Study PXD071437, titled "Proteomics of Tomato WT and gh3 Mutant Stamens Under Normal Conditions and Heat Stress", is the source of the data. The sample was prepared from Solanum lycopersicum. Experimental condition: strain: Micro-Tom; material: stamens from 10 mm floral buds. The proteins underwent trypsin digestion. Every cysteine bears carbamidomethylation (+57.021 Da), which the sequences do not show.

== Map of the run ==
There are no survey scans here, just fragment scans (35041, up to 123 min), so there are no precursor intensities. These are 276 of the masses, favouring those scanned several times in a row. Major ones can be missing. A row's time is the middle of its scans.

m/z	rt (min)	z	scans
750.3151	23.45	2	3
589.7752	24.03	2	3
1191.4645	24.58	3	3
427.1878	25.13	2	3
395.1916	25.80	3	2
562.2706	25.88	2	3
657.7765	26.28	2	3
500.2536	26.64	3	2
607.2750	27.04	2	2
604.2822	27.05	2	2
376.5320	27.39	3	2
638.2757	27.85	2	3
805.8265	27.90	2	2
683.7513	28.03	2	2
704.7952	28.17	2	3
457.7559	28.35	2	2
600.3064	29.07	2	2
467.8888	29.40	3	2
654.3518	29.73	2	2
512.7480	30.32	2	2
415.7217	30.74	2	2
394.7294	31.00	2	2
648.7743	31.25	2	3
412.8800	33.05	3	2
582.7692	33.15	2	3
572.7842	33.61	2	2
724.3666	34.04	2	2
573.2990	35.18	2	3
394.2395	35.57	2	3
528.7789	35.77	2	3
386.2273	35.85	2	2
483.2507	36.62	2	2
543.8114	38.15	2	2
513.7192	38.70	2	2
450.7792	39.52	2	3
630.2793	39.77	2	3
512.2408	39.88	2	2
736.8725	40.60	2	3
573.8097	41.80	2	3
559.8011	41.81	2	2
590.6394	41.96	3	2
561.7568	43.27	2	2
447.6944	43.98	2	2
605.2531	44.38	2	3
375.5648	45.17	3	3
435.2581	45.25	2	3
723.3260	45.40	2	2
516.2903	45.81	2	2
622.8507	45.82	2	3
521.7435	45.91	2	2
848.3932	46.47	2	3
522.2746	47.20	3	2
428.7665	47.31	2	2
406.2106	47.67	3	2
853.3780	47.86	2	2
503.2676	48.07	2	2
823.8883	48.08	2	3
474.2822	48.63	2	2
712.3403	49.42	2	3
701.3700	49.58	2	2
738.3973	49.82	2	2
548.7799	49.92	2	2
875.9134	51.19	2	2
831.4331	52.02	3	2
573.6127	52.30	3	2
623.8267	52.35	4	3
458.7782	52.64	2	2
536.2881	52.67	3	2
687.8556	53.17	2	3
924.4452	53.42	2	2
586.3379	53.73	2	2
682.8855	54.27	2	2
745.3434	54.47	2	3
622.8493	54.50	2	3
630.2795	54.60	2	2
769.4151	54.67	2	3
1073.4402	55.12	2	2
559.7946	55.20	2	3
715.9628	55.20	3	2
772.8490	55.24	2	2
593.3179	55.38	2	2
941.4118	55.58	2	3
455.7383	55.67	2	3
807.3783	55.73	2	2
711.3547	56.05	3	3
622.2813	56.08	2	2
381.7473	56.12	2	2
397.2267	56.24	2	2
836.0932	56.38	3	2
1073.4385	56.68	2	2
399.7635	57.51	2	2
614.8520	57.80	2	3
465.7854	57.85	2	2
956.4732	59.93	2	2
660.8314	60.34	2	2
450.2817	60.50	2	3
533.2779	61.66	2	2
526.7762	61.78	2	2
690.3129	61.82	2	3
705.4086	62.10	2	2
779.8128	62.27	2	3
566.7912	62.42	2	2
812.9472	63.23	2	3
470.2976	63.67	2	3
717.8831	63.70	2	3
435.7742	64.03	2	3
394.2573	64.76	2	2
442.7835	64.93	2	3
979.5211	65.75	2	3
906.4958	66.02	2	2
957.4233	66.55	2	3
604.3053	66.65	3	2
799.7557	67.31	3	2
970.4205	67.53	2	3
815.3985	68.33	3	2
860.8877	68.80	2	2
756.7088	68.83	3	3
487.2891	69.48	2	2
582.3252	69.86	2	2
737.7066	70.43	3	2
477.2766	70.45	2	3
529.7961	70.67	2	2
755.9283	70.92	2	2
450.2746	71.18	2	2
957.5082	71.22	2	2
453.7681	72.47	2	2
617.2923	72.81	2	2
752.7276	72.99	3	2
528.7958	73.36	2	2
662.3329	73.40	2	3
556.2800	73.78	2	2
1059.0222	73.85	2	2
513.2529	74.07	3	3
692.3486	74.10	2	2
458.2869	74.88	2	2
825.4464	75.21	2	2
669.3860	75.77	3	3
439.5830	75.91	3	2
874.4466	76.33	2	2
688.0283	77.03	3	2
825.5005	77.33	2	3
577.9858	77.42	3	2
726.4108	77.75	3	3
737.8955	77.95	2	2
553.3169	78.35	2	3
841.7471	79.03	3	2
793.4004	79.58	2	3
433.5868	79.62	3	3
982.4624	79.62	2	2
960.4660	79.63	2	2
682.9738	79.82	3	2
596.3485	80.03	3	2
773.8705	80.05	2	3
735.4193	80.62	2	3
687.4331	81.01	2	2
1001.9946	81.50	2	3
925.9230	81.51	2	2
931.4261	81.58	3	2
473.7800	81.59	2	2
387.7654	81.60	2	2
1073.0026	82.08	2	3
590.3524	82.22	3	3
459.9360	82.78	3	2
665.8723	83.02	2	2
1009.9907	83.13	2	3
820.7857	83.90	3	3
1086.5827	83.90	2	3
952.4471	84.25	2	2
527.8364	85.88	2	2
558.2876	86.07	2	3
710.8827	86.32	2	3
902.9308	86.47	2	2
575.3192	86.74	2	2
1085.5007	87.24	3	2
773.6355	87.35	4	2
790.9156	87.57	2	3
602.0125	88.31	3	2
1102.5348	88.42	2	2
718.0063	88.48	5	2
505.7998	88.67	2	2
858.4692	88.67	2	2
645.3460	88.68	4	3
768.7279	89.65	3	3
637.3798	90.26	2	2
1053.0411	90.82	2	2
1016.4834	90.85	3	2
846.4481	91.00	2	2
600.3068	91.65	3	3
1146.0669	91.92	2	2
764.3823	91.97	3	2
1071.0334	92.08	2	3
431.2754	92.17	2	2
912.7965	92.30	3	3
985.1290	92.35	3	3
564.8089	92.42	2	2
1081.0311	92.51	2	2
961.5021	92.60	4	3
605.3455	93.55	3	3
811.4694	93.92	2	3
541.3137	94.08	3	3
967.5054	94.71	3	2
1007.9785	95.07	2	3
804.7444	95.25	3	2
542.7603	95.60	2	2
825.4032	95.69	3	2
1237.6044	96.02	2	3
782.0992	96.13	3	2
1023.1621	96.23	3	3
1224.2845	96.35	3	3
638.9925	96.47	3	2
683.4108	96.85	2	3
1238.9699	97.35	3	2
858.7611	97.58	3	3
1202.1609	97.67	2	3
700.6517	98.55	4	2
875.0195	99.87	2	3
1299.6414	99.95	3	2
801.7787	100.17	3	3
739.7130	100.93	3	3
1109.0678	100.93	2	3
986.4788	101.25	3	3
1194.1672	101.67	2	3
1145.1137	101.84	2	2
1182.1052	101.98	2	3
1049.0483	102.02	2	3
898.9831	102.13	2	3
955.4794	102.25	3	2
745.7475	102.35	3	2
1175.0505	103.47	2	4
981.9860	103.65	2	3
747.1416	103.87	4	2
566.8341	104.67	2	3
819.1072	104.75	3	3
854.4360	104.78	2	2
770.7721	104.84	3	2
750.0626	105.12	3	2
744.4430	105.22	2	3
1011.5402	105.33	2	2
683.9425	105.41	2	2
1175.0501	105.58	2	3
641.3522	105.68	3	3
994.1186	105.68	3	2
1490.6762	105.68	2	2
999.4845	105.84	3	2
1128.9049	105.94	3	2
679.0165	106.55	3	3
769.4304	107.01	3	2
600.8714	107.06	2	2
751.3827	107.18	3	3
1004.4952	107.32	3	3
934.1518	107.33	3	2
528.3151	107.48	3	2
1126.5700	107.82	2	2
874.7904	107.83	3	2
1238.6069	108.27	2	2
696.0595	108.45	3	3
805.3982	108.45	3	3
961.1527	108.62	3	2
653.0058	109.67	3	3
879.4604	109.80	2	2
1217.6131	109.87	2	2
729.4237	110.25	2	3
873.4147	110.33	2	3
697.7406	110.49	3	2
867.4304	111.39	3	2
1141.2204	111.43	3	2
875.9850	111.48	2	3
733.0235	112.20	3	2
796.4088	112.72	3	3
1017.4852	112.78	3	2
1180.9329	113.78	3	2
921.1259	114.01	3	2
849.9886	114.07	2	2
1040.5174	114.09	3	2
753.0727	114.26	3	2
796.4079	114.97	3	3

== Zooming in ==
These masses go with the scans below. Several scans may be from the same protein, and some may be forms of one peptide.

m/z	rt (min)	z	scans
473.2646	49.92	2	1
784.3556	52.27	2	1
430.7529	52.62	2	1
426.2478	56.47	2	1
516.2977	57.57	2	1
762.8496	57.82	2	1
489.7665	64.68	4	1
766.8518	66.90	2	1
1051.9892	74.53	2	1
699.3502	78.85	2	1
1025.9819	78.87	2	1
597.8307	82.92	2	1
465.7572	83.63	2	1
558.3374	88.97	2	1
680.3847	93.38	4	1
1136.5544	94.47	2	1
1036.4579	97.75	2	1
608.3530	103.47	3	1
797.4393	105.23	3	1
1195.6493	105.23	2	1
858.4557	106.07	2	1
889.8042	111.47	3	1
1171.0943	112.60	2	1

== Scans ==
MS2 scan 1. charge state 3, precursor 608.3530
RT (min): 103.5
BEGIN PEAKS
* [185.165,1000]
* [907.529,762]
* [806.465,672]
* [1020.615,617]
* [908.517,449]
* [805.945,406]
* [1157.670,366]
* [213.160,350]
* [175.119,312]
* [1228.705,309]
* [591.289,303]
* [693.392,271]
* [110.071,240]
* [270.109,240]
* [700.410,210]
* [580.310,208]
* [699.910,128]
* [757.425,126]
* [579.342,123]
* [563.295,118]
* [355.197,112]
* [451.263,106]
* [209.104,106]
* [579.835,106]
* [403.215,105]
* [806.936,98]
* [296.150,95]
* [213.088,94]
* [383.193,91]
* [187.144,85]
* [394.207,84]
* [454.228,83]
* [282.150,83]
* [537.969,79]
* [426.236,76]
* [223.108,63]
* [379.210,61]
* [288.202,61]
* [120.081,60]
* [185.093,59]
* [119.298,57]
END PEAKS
Best candidate: VLPDGLAHLTLLEYLR [almost certain, 99%]
Source protein: xanthine dehydrogenase (LOC101252457, A0A3Q7IYX7)
Fragment annotation: [(110.071, "immonium H"), (175.119, "y1"), (185.093, "int(PD-CO)"), (185.165, "a2"), (209.104, "int(AH)"), (213.088, "int(PD)"), (213.160, "b2"), (270.109, "int(PDG)"), (282.150, "y4-NH3++"), (288.202, "y2"), (379.210, "int(GLAH)"), (383.193, "int(LPDG)"), (451.263, "y3"), (454.228, "int(PDGLA)"), (579.342, "y9++"), (580.310, "y4"), (591.289, "int(PDGLAH)"), (693.392, "y5"), (699.910, "y12++"), (700.410, "y12++ M+1"), (757.425, "y13++"), (805.945, "y14++"), (806.465, "y6"), (907.529, "y7"), (1020.615, "y8"), (1157.670, "y9"), (1228.705, "y10")]

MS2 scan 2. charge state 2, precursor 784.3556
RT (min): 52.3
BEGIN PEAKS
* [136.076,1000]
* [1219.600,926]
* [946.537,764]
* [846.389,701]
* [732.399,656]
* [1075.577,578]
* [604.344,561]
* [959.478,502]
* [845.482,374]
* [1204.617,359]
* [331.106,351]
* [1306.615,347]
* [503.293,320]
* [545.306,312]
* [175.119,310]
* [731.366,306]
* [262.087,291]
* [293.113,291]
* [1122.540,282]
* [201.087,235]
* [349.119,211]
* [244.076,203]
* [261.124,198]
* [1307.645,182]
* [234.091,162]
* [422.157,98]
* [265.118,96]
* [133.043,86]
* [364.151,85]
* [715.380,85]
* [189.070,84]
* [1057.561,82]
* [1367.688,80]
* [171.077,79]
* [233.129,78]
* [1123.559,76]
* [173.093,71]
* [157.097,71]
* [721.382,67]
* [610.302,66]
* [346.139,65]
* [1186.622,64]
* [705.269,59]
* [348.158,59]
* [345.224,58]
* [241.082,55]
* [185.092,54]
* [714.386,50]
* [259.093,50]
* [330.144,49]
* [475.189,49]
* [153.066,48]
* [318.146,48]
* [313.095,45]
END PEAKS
Best candidate: CTSPYLDADAEAVR [almost certain, 99%]
Source protein: S-methyl-5-thioribose kinase (LOC101249769, A0A3Q7ESA9)
Fragment annotation: [(133.043, "a1"), (136.076, "immonium Y"), (157.097, "int(SP-CO)"), (175.119, "y1"), (185.092, "int(SP)"), (233.129, "int(PY-CO)"), (234.091, "a2"), (244.076, "b2-H2O"), (261.124, "int(PY)"), (262.087, "b2"), (330.144, "int(SPY-H2O)"), (331.106, "b3-H2O"), (345.224, "y3"), (348.158, "int(SPY)"), (349.119, "b3"), (545.306, "y5"), (610.302, "y11++"), (731.366, "y7"), (846.389, "y8"), (959.478, "y9"), (1122.540, "y10"), (1219.600, "y11"), (1306.615, "y12")]
Probable co-eluting peptide: EAYEETLQTGSALR/2 at m/z 784.39, with b2 201.087, b3 364.151, y5 503.293, y6 604.344, y7 732.399, y8 845.482, y9 946.537, y10 1075.577, y11 1204.617, y12 1367.688

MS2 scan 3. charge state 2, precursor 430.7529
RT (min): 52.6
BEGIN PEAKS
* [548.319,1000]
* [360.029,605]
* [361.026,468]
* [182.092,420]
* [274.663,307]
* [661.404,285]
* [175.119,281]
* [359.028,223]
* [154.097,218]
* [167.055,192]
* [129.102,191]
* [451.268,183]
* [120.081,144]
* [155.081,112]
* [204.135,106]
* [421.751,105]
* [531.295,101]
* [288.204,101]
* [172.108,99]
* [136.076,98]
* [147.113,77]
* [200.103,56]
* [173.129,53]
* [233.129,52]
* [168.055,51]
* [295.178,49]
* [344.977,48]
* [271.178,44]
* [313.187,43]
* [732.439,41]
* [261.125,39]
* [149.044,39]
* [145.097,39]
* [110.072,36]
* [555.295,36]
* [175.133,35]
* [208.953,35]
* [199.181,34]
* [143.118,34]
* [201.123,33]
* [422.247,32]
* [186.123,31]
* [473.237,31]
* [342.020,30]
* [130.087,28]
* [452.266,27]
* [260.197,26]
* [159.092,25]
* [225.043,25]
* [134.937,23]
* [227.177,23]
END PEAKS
Best candidate: QALPYIR [almost certain, 99%]
Source protein: S-methyl-5-thioribose kinase (LOC101249769, A0A3Q7ESA9)
Fragment annotation: [(136.076, "immonium Y"), (172.108, "a2"), (175.119, "y1"), (182.092, "b2-H2O"), (200.103, "b2"), (233.129, "int(PY-CO)"), (261.125, "int(PY)"), (271.178, "y2-NH3"), (274.663, "y4++"), (288.204, "y2"), (295.178, "b3-H2O"), (313.187, "b3"), (421.751, "parent-H2O++"), (451.268, "y3"), (531.295, "y4-NH3"), (548.319, "y4"), (555.295, "b5-H2O"), (661.404, "y5"), (732.439, "y6")]

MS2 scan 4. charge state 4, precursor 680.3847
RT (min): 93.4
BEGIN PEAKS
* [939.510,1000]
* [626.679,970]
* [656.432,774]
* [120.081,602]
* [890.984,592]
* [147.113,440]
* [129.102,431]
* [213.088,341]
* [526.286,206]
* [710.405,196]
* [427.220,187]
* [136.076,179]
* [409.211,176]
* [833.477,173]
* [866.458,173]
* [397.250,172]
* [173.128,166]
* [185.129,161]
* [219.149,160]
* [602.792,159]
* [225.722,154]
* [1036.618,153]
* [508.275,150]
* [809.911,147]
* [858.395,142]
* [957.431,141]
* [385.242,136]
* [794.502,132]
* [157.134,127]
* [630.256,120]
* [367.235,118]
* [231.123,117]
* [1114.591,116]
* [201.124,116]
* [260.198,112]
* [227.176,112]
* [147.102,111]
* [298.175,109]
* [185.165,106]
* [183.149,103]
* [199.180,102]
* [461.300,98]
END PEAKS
Best candidate: no confident match

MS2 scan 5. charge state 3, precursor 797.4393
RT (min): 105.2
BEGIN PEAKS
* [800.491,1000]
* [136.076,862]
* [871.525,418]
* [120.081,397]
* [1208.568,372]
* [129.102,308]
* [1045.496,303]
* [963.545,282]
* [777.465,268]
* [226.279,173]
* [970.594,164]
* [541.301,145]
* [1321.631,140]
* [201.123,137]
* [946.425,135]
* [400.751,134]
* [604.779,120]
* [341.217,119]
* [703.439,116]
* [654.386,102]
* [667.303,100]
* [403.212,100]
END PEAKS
Best candidate: EVGDGNLNFVYIVVAPSGSIVIK [highly likely, 90%]
Source protein: S-methyl-5-thioribose kinase (LOC101249769, A0A3Q7ESA9)
Fragment annotation: [(120.081, "immonium F"), (129.102, "y1-H2O"), (136.076, "immonium Y"), (201.123, "a2"), (400.751, "y8++"), (541.301, "int(PSGSIV)"), (667.303, "b7-H2O"), (703.439, "y7"), (800.491, "y8"), (871.525, "y9"), (946.425, "b9"), (970.594, "y10"), (1045.496, "b10"), (1208.568, "b11"), (1321.631, "b12")]

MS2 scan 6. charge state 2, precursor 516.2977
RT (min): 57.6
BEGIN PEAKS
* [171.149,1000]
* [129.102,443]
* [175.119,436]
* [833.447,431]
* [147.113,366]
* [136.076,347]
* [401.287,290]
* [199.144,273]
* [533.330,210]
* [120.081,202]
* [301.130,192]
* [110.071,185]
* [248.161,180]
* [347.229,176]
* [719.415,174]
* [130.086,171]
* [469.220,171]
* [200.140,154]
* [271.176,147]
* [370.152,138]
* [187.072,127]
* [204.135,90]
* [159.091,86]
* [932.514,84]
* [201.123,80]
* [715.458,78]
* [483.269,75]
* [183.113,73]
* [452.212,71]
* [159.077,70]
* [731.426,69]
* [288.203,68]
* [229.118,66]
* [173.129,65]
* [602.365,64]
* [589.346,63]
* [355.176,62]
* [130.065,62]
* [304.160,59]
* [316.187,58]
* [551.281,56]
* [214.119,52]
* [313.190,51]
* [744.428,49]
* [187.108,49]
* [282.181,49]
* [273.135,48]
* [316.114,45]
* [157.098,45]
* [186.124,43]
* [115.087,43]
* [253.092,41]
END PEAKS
Best candidate: VVNWSVVTK [almost certain, 99%]
Source protein: Calponin-homology (CH) domain-containing protein (LOC101258169, A0A3Q7HAK8)
Fragment annotation: [(129.102, "y1-H2O"), (130.086, "y1-NH3"), (147.113, "y1"), (159.091, "immonium W"), (171.149, "a2"), (173.129, "int(VT-CO)"), (183.113, "int(VT-H2O)"), (186.124, "int(VN-CO)"), (187.108, "int(SV)"), (199.144, "b2"), (201.123, "int(VT)"), (214.119, "int(VN)"), (248.161, "y2"), (273.135, "int(NW-CO)"), (301.130, "int(NW)"), (313.190, "b3"), (347.229, "y3"), (533.330, "y5"), (719.415, "y6"), (833.447, "y7"), (932.514, "y8")]

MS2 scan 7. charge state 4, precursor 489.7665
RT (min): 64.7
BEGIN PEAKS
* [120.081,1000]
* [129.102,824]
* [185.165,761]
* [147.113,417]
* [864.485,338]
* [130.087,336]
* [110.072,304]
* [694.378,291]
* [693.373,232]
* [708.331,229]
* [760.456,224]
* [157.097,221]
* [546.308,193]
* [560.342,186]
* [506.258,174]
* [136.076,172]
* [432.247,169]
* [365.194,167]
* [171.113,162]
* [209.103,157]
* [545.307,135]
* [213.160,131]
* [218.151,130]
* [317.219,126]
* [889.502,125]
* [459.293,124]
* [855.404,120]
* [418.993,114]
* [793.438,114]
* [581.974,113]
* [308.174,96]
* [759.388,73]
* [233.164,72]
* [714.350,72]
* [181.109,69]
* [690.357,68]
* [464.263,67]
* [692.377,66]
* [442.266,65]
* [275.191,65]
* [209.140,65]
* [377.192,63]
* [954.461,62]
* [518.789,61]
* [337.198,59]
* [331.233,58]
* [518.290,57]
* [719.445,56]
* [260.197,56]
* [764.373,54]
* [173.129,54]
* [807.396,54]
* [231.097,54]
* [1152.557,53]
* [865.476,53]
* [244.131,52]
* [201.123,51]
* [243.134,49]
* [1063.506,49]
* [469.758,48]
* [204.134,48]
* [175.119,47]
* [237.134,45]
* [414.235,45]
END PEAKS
Best candidate: IVGVAHVEDFESIKDVAK [almost certain, 99%]
Source protein: S-methyl-5-thioribose kinase (LOC101249769, A0A3Q7ESA9)
Fragment annotation: [(110.072, "immonium H"), (120.081, "immonium F"), (129.102, "y1-H2O"), (130.087, "y1-NH3"), (147.113, "y1"), (157.097, "int(VG)"), (171.113, "int(VA)"), (181.109, "int(AH-CO)"), (185.165, "a2"), (201.123, "y2-NH3"), (209.103, "int(AH)"), (209.140, "int(HV-CO)"), (213.160, "b2"), (218.151, "y2"), (237.134, "int(HV)"), (244.131, "int(KD)"), (308.174, "int(VAH)"), (317.219, "y3"), (365.194, "int(GVAH)"), (414.235, "y4-H2O"), (432.247, "y4"), (506.258, "y13+++"), (518.789, "y9++"), (560.342, "y5"), (581.974, "y16+++"), (690.357, "y12++"), (760.456, "y7"), (889.502, "y8")]

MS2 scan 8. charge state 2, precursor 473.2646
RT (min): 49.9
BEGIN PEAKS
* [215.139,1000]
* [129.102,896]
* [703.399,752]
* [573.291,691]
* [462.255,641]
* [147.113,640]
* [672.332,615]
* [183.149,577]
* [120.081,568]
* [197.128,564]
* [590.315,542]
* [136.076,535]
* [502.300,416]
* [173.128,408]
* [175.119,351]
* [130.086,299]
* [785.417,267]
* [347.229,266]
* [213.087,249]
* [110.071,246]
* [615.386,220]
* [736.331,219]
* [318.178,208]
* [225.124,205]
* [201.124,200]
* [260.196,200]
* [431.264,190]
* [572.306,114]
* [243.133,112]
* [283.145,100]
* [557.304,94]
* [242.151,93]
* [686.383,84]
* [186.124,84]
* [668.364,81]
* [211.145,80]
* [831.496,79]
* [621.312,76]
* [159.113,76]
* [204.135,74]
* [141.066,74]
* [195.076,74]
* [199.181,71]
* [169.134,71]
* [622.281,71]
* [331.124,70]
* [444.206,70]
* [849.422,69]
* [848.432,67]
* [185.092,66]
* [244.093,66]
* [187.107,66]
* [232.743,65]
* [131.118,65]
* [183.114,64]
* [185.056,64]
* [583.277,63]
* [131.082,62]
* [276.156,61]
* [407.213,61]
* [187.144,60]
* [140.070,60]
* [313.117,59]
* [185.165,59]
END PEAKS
Best candidate: ELLQDSLK [almost certain, 98%]
Source protein: xanthine dehydrogenase (LOC101252457, A0A3Q7IYX7)
Fragment annotation: [(129.102, "y1-H2O"), (130.086, "y1-NH3"), (147.113, "y1"), (215.139, "a2"), (225.124, "b2-H2O"), (243.133, "b2"), (260.196, "y2"), (313.117, "int(QDS-H2O)"), (331.124, "int(QDS)"), (347.229, "y3"), (444.206, "int(LQDS)"), (462.255, "y4"), (572.306, "y5-H2O"), (573.291, "y5-NH3"), (590.315, "y5"), (703.399, "y6")]

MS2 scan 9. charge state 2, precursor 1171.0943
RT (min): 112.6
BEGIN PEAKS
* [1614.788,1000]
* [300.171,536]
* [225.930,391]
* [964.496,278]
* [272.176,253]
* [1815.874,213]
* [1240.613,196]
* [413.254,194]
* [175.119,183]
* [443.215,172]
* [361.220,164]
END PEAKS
Best candidate: LWINSLGTDTYINNLFDSVR [highly likely, 90%]
Source protein: Calponin-homology (CH) domain-containing protein (LOC101258169, A0A3Q7HAK8)
Fragment annotation: [(175.119, "y1"), (272.176, "a2"), (300.171, "b2"), (361.220, "y3"), (413.254, "b3"), (964.496, "y8"), (1240.613, "y10"), (1614.788, "y14")]

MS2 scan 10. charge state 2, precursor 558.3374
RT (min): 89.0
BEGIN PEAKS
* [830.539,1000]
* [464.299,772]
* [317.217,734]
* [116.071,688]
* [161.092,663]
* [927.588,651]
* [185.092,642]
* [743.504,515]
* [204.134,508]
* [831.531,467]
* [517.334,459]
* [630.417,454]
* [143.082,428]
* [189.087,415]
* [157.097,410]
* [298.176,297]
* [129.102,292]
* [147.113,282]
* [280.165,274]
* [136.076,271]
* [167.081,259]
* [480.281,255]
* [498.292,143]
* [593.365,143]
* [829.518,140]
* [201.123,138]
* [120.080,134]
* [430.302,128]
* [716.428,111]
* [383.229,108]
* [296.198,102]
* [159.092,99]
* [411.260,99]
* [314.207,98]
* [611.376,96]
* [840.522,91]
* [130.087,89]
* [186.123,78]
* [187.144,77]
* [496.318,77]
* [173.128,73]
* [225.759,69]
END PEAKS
Best candidate: STPSLLSILGK [almost certain, 99%]
Source protein: S-methyl-5-thioribose kinase (LOC101249769, A0A3Q7ESA9)
Fragment annotation: [(129.102, "y1-H2O"), (130.087, "y1-NH3"), (147.113, "y1"), (157.097, "int(PS-CO)"), (161.092, "a2"), (167.081, "int(PS-H2O)"), (173.128, "int(SL-CO)"), (185.092, "int(PS)"), (186.123, "y2-H2O"), (189.087, "b2"), (201.123, "int(SL)"), (204.134, "y2"), (280.165, "int(PSL-H2O)"), (296.198, "int(SLL-H2O)"), (298.176, "int(PSL)"), (314.207, "int(SLL)"), (317.217, "y3"), (411.260, "int(PSLL)"), (430.302, "y4"), (464.299, "y9++"), (498.292, "int(PSLLS)"), (517.334, "y5"), (611.376, "int(PSLLSI)"), (630.417, "y6"), (743.504, "y7"), (830.539, "y8"), (927.588, "y9")]

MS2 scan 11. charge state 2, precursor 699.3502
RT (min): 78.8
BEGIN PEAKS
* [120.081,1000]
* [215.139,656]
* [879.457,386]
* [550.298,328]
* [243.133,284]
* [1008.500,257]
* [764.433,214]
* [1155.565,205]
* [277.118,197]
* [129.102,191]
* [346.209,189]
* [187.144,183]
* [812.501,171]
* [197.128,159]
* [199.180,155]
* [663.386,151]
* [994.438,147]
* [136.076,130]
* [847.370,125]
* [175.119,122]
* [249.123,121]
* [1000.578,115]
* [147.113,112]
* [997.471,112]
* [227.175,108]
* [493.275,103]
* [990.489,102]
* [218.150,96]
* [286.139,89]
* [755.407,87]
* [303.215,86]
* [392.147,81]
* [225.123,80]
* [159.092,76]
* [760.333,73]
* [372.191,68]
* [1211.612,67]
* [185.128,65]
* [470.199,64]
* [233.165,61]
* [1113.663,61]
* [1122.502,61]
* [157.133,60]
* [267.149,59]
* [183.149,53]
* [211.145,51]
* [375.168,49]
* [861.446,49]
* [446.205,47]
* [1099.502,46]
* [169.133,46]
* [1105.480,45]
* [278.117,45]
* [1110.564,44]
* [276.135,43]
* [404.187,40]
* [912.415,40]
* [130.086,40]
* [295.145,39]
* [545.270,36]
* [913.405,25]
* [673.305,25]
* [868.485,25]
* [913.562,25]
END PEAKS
Best candidate: ELFEDTLGFGAAK [almost certain, 99%]
Source protein: S-methyl-5-thioribose kinase (LOC101249769, A0A3Q7ESA9)
Fragment annotation: [(120.081, "immonium F"), (129.102, "y1-H2O"), (130.086, "y1-NH3"), (147.113, "y1"), (215.139, "a2"), (218.150, "y2"), (225.123, "b2-H2O"), (243.133, "b2"), (249.123, "int(FE-CO)"), (276.135, "int(FGA)"), (277.118, "int(FE)"), (346.209, "y4"), (372.191, "b3-H2O"), (392.147, "int(FED)"), (493.275, "y5"), (550.298, "y6"), (663.386, "y7"), (764.433, "y8"), (861.446, "y9-H2O"), (879.457, "y9"), (990.489, "y10-H2O"), (1008.500, "y10"), (1155.565, "y11")]

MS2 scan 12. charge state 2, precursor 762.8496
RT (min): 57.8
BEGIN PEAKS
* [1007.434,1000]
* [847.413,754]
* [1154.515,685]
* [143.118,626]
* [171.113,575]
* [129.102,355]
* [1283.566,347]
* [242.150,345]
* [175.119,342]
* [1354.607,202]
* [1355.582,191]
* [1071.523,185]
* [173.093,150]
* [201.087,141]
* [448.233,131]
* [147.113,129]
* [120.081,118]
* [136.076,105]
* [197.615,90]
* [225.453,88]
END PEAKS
Best candidate: AVAEFCGNVELCR [almost certain, 99%]
Source protein: S-methyl-5-thioribose kinase (LOC101249769, A0A3Q7ESA9)
Fragment annotation: [(120.081, "immonium F"), (143.118, "a2"), (171.113, "b2"), (173.093, "int(AE-CO)"), (175.119, "y1"), (201.087, "int(AE)"), (242.150, "b3"), (448.233, "y3"), (847.413, "y7"), (1007.434, "y8"), (1154.515, "y9"), (1283.566, "y10"), (1354.607, "y11")]

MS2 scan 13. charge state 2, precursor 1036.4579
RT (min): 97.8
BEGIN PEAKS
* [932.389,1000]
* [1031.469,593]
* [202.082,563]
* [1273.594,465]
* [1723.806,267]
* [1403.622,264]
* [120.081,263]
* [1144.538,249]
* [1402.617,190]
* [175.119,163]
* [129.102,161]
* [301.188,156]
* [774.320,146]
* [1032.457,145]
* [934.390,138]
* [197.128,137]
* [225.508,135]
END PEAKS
Best candidate: SNFSSFEELVSACYFER [almost certain, 99%]
Source protein: xanthine dehydrogenase (LOC101252457, A0A3Q7IYX7)
Fragment annotation: [(120.081, "immonium F"), (175.119, "y1"), (202.082, "b2"), (774.320, "y5"), (932.389, "y7"), (1031.469, "y8"), (1144.538, "y9"), (1273.594, "y10"), (1402.617, "y11"), (1403.622, "y11 M+1")]

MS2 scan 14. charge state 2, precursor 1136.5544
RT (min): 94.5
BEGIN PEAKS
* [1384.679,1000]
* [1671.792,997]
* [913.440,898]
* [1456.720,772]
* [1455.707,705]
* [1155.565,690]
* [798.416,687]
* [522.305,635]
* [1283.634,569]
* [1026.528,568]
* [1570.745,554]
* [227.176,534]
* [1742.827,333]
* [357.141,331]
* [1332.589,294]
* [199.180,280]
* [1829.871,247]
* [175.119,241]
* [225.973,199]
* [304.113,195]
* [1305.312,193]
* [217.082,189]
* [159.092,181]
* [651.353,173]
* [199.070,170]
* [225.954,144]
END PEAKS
Best candidate: ILSESATDATQEIDFESFLR [almost certain, 99%]
Source protein: Calponin-homology (CH) domain-containing protein (LOC101258169, A0A3Q7HAK8)
Fragment annotation: [(175.119, "y1"), (199.070, "int(SE-H2O)"), (199.180, "a2"), (217.082, "int(SE)"), (227.176, "b2"), (304.113, "int(SES)"), (522.305, "y4"), (651.353, "y5"), (798.416, "y6"), (913.440, "y7"), (1026.528, "y8"), (1155.565, "y9"), (1283.634, "y10"), (1384.679, "y11"), (1455.707, "y12"), (1456.720, "y12 M+1"), (1570.745, "y13"), (1671.792, "y14"), (1742.827, "y15"), (1829.871, "y16")]

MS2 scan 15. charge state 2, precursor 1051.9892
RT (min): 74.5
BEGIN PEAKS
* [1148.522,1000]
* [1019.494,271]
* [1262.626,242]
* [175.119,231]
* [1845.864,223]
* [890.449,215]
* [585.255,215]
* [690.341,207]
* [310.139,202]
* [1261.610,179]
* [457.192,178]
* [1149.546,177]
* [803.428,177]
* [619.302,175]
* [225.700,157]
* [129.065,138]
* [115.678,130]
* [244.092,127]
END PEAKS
Best candidate: EQPTEEQIEESLAGNLCR [almost certain, 99%]
Source protein: xanthine dehydrogenase (LOC101252457, A0A3Q7IYX7)
Fragment annotation: [(129.065, "int(AG)"), (175.119, "y1"), (457.192, "int(PTEE)"), (585.255, "b5"), (619.302, "y5"), (690.341, "y6"), (803.428, "y7"), (890.449, "y8"), (1019.494, "y9"), (1148.522, "y10"), (1261.610, "y11"), (1845.864, "y16")]

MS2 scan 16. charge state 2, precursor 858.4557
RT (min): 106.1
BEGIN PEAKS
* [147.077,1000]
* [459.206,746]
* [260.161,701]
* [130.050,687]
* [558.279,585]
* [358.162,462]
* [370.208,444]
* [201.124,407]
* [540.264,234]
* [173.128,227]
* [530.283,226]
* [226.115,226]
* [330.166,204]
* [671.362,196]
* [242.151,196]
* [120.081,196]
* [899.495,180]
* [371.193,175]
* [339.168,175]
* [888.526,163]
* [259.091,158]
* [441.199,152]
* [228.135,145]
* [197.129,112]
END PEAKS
Best candidate: SIEEVISTIEQVQLQ [almost certain, 99%]
Source protein: S-methyl-5-thioribose kinase (LOC101249769, A0A3Q7ESA9)
Fragment annotation: [(130.050, "y1-NH3"), (147.077, "y1"), (173.128, "a2"), (201.124, "b2"), (228.135, "int(QV)"), (242.151, "y2-H2O"), (259.091, "int(EE)"), (260.161, "y2"), (330.166, "b3"), (358.162, "int(EEV)"), (370.208, "y3-H2O"), (371.193, "y3-NH3"), (441.199, "b4-H2O"), (459.206, "b4"), (530.283, "a5"), (540.264, "b5-H2O"), (558.279, "b5"), (671.362, "b6")]

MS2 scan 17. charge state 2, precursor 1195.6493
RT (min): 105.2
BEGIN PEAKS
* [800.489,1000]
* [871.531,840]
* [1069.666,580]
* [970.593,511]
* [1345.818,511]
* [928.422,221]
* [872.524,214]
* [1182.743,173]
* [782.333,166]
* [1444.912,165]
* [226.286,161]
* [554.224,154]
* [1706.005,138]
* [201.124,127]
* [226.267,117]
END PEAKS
Same neutral mass as scan 5, at another charge and at about the same time. Recurring here: scan 5's y8, y9 and y10.
Best candidate: EVGDGNLNFVYIVVAPSGSIVIK [highly likely, 90%]
Source protein: S-methyl-5-thioribose kinase (LOC101249769, A0A3Q7ESA9)
Fragment annotation: [(201.124, "a2"), (554.224, "b6-H2O"), (782.333, "b8-NH3"), (800.489, "y8"), (871.531, "y9"), (928.422, "b9-H2O"), (970.593, "y10"), (1069.666, "y11"), (1182.743, "y12"), (1345.818, "y13"), (1706.005, "y16")]

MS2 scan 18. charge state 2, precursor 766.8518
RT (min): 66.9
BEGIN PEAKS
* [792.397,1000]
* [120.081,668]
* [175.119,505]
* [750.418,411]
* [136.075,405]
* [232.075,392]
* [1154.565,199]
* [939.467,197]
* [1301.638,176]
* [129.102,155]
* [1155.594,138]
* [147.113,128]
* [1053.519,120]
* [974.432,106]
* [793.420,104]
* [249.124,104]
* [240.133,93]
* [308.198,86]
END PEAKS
Best candidate: ACFTNFPSNTAFR [almost certain, 99%]
Source protein: xanthine dehydrogenase (LOC101252457, A0A3Q7IYX7)
Fragment annotation: [(120.081, "immonium F"), (175.119, "y1"), (232.075, "b2"), (249.124, "int(FT)"), (792.397, "y7"), (939.467, "y8"), (1053.519, "y9"), (1154.565, "y10"), (1301.638, "y11")]

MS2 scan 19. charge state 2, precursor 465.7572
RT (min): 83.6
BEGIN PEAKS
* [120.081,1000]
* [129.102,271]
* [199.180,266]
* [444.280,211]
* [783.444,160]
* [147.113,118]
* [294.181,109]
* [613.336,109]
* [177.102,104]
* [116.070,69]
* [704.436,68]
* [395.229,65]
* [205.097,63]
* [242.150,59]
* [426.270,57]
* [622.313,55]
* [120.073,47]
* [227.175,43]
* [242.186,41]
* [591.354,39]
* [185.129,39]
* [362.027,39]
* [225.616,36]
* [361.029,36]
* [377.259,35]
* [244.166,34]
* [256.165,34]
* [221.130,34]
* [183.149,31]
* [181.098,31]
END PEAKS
Best candidate: FGIAFTFK [almost certain, 99%]
Source protein: xanthine dehydrogenase (LOC101252457, A0A3Q7IYX7)
Fragment annotation: [(120.081, "immonium F"), (129.102, "y1-H2O"), (147.113, "y1"), (177.102, "a2"), (185.129, "int(IA)"), (205.097, "b2"), (242.150, "int(GIA)"), (294.181, "y2"), (395.229, "y3"), (613.336, "y5"), (783.444, "y7")]

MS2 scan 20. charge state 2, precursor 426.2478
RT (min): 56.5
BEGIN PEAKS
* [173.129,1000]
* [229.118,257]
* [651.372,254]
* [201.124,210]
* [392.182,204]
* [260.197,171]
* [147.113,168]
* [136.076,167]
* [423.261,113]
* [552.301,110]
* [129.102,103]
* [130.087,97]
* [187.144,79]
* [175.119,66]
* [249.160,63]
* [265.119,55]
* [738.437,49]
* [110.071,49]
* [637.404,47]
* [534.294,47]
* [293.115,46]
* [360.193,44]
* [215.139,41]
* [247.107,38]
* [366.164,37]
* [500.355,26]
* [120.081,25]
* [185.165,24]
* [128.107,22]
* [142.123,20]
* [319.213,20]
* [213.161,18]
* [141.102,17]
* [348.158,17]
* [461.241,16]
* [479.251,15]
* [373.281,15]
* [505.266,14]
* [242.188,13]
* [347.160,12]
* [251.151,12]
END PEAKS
Best candidate: SLVEYIK [almost certain, 99%]
Source protein: S-methyl-5-thioribose kinase (LOC101249769, A0A3Q7ESA9)
Fragment annotation: [(129.102, "y1-H2O"), (130.087, "y1-NH3"), (136.076, "immonium Y"), (147.113, "y1"), (173.129, "a2"), (185.165, "int(LV-CO)"), (201.124, "b2"), (213.161, "int(LV)"), (229.118, "int(VE)"), (242.188, "y2-H2O"), (260.197, "y2"), (265.119, "int(EY-CO)"), (293.115, "int(EY)"), (392.182, "int(VEY)"), (423.261, "y3"), (505.266, "int(LVEY)"), (534.294, "y4-H2O"), (552.301, "y4"), (651.372, "y5")]

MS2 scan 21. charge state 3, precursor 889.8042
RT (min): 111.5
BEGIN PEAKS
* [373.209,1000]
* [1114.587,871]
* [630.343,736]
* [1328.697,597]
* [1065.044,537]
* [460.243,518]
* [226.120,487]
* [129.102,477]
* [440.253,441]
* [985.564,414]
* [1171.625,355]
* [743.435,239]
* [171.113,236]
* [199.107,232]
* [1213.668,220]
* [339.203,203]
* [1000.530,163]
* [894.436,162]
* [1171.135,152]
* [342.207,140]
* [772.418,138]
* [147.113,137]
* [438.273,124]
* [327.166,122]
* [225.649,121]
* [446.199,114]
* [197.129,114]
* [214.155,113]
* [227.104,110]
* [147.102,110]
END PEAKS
Best candidate: TPQLVELVEDSKDVEELIGLSPEK [almost certain, 99%]
Source protein: Calponin-homology (CH) domain-containing protein (LOC101258169, A0A3Q7HAK8)
Fragment annotation: [(129.102, "y1-H2O"), (147.113, "y1"), (171.113, "a2"), (199.107, "b2"), (226.120, "int(PQ)"), (227.104, "int(PE)"), (327.166, "b3"), (339.203, "int(PQL)"), (373.209, "y3"), (438.273, "int(PQLV)"), (440.253, "b4"), (460.243, "y4"), (630.343, "y6"), (743.435, "y7"), (772.418, "y14++"), (894.436, "y16++"), (985.564, "y9"), (1000.530, "y18++"), (1065.044, "y19++"), (1114.587, "y10"), (1171.135, "y21++"), (1213.668, "y11"), (1328.697, "y12")]

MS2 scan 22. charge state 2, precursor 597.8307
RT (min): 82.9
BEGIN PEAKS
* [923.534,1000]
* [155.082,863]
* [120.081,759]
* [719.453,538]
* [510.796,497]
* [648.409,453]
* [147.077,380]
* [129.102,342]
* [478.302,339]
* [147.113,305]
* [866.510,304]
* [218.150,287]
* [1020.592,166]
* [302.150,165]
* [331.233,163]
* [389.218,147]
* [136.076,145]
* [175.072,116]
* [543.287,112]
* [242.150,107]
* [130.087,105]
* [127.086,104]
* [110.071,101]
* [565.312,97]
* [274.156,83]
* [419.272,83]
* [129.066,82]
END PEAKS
Best candidate: SSPGFAGIFLAK [almost certain, 99%]
Source protein: xanthine dehydrogenase (LOC101252457, A0A3Q7IYX7)
Fragment annotation: [(120.081, "immonium F"), (127.086, "int(PG-CO)"), (129.066, "int(AG)"), (129.102, "y1-H2O"), (130.087, "y1-NH3"), (147.077, "a2"), (147.113, "y1"), (155.082, "int(PG)"), (175.072, "b2"), (218.150, "y2"), (242.150, "int(AGI)"), (302.150, "int(PGF)"), (331.233, "y3"), (389.218, "int(FAGI)"), (478.302, "y4"), (510.796, "y10++"), (648.409, "y6"), (719.453, "y7"), (866.510, "y8"), (923.534, "y9"), (1020.592, "y10")]

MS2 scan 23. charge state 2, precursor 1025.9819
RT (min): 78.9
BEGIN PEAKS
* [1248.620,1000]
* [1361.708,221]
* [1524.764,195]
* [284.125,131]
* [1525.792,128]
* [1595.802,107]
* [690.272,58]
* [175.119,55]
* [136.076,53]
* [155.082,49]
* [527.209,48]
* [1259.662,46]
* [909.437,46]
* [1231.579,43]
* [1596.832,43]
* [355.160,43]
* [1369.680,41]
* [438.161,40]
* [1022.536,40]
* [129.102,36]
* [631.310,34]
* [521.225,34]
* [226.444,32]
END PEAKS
Best candidate: DGPGEAYLPEIYNNTELR [highly likely, 90%]
Source protein: S-methyl-5-thioribose kinase (LOC101249769, A0A3Q7ESA9)
Fragment annotation: [(136.076, "immonium Y"), (155.082, "int(GP)"), (175.119, "y1"), (284.125, "int(PGE)"), (355.160, "int(PGEA)"), (438.161, "b5-H2O"), (527.209, "b6"), (631.310, "int(PGEAYL)"), (690.272, "b7"), (909.437, "y7"), (1022.536, "y8"), (1231.579, "y10-NH3"), (1248.620, "y10"), (1361.708, "y11"), (1524.764, "y12"), (1595.802, "y13")]

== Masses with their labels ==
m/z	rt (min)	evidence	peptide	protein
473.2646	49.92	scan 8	ELLQDSLK	xanthine dehydrogenase (A0A3Q7IYX7)
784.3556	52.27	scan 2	CTSPYLDADAEAVR	S-methyl-5-thioribose kinase (A0A3Q7ESA9)
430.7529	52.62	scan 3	QALPYIR	S-methyl-5-thioribose kinase (A0A3Q7ESA9)
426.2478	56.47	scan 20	SLVEYIK	S-methyl-5-thioribose kinase (A0A3Q7ESA9)
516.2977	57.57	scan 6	VVNWSVVTK	Calponin-homology (CH) domain-containing protein (A0A3Q7HAK8)
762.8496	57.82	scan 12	AVAEFCGNVELCR	S-methyl-5-thioribose kinase (A0A3Q7ESA9)
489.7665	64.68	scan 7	IVGVAHVEDFESIKDVAK	S-methyl-5-thioribose kinase (A0A3Q7ESA9)
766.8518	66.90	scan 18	ACFTNFPSNTAFR	xanthine dehydrogenase (A0A3Q7IYX7)
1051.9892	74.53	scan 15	EQPTEEQIEESLAGNLCR	xanthine dehydrogenase (A0A3Q7IYX7)
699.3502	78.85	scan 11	ELFEDTLGFGAAK	S-methyl-5-thioribose kinase (A0A3Q7ESA9)
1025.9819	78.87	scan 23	DGPGEAYLPEIYNNTELR	S-methyl-5-thioribose kinase (A0A3Q7ESA9)
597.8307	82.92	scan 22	SSPGFAGIFLAK	xanthine dehydrogenase (A0A3Q7IYX7)
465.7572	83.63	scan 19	FGIAFTFK	xanthine dehydrogenase (A0A3Q7IYX7)
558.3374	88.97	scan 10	STPSLLSILGK	S-methyl-5-thioribose kinase (A0A3Q7ESA9)
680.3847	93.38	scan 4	unknown	-
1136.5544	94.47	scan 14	ILSESATDATQEIDFESFLR	Calponin-homology (CH) domain-containing protein (A0A3Q7HAK8)
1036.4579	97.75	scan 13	SNFSSFEELVSACYFER	xanthine dehydrogenase (A0A3Q7IYX7)
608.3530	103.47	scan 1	VLPDGLAHLTLLEYLR	xanthine dehydrogenase (A0A3Q7IYX7)
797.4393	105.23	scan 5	EVGDGNLNFVYIVVAPSGSIVIK	S-methyl-5-thioribose kinase (A0A3Q7ESA9)
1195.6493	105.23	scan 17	EVGDGNLNFVYIVVAPSGSIVIK	S-methyl-5-thioribose kinase (A0A3Q7ESA9)
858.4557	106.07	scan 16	SIEEVISTIEQVQLQ	S-methyl-5-thioribose kinase (A0A3Q7ESA9)
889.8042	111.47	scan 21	TPQLVELVEDSKDVEELIGLSPEK	Calponin-homology (CH) domain-containing protein (A0A3Q7HAK8)
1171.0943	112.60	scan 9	LWINSLGTDTYINNLFDSVR	Calponin-homology (CH) domain-containing protein (A0A3Q7HAK8)

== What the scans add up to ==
- Scans 1, 8, 13, 15, 18, 19 and 22: 7 peptides of xanthine dehydrogenase (LOC101252457, A0A3Q7IYX7). These scans cover residues 27-42, 143-160, 516-523, 657-668, 934-946, 1039-1046 and 1142-1158 of its 1366 residues.
- Scans 2, 3, 5, 7, 10, 11, 12, 16, 17, 20 and 23: 10 peptides of S-methyl-5-thioribose kinase (LOC101249769, A0A3Q7ESA9). These scans cover residues 13-30, 39-68, 165-177, 196-209, 321-338, 348-360, 365-382 and 406-420 of its 420 residues.
- Scans 6, 9, 14 and 21: 4 peptides of Calponin-homology (CH) domain-containing protein (LOC101258169, A0A3Q7HAK8). These scans cover residues 67-86, 250-273, 402-421 and 563-571 of its 656 residues.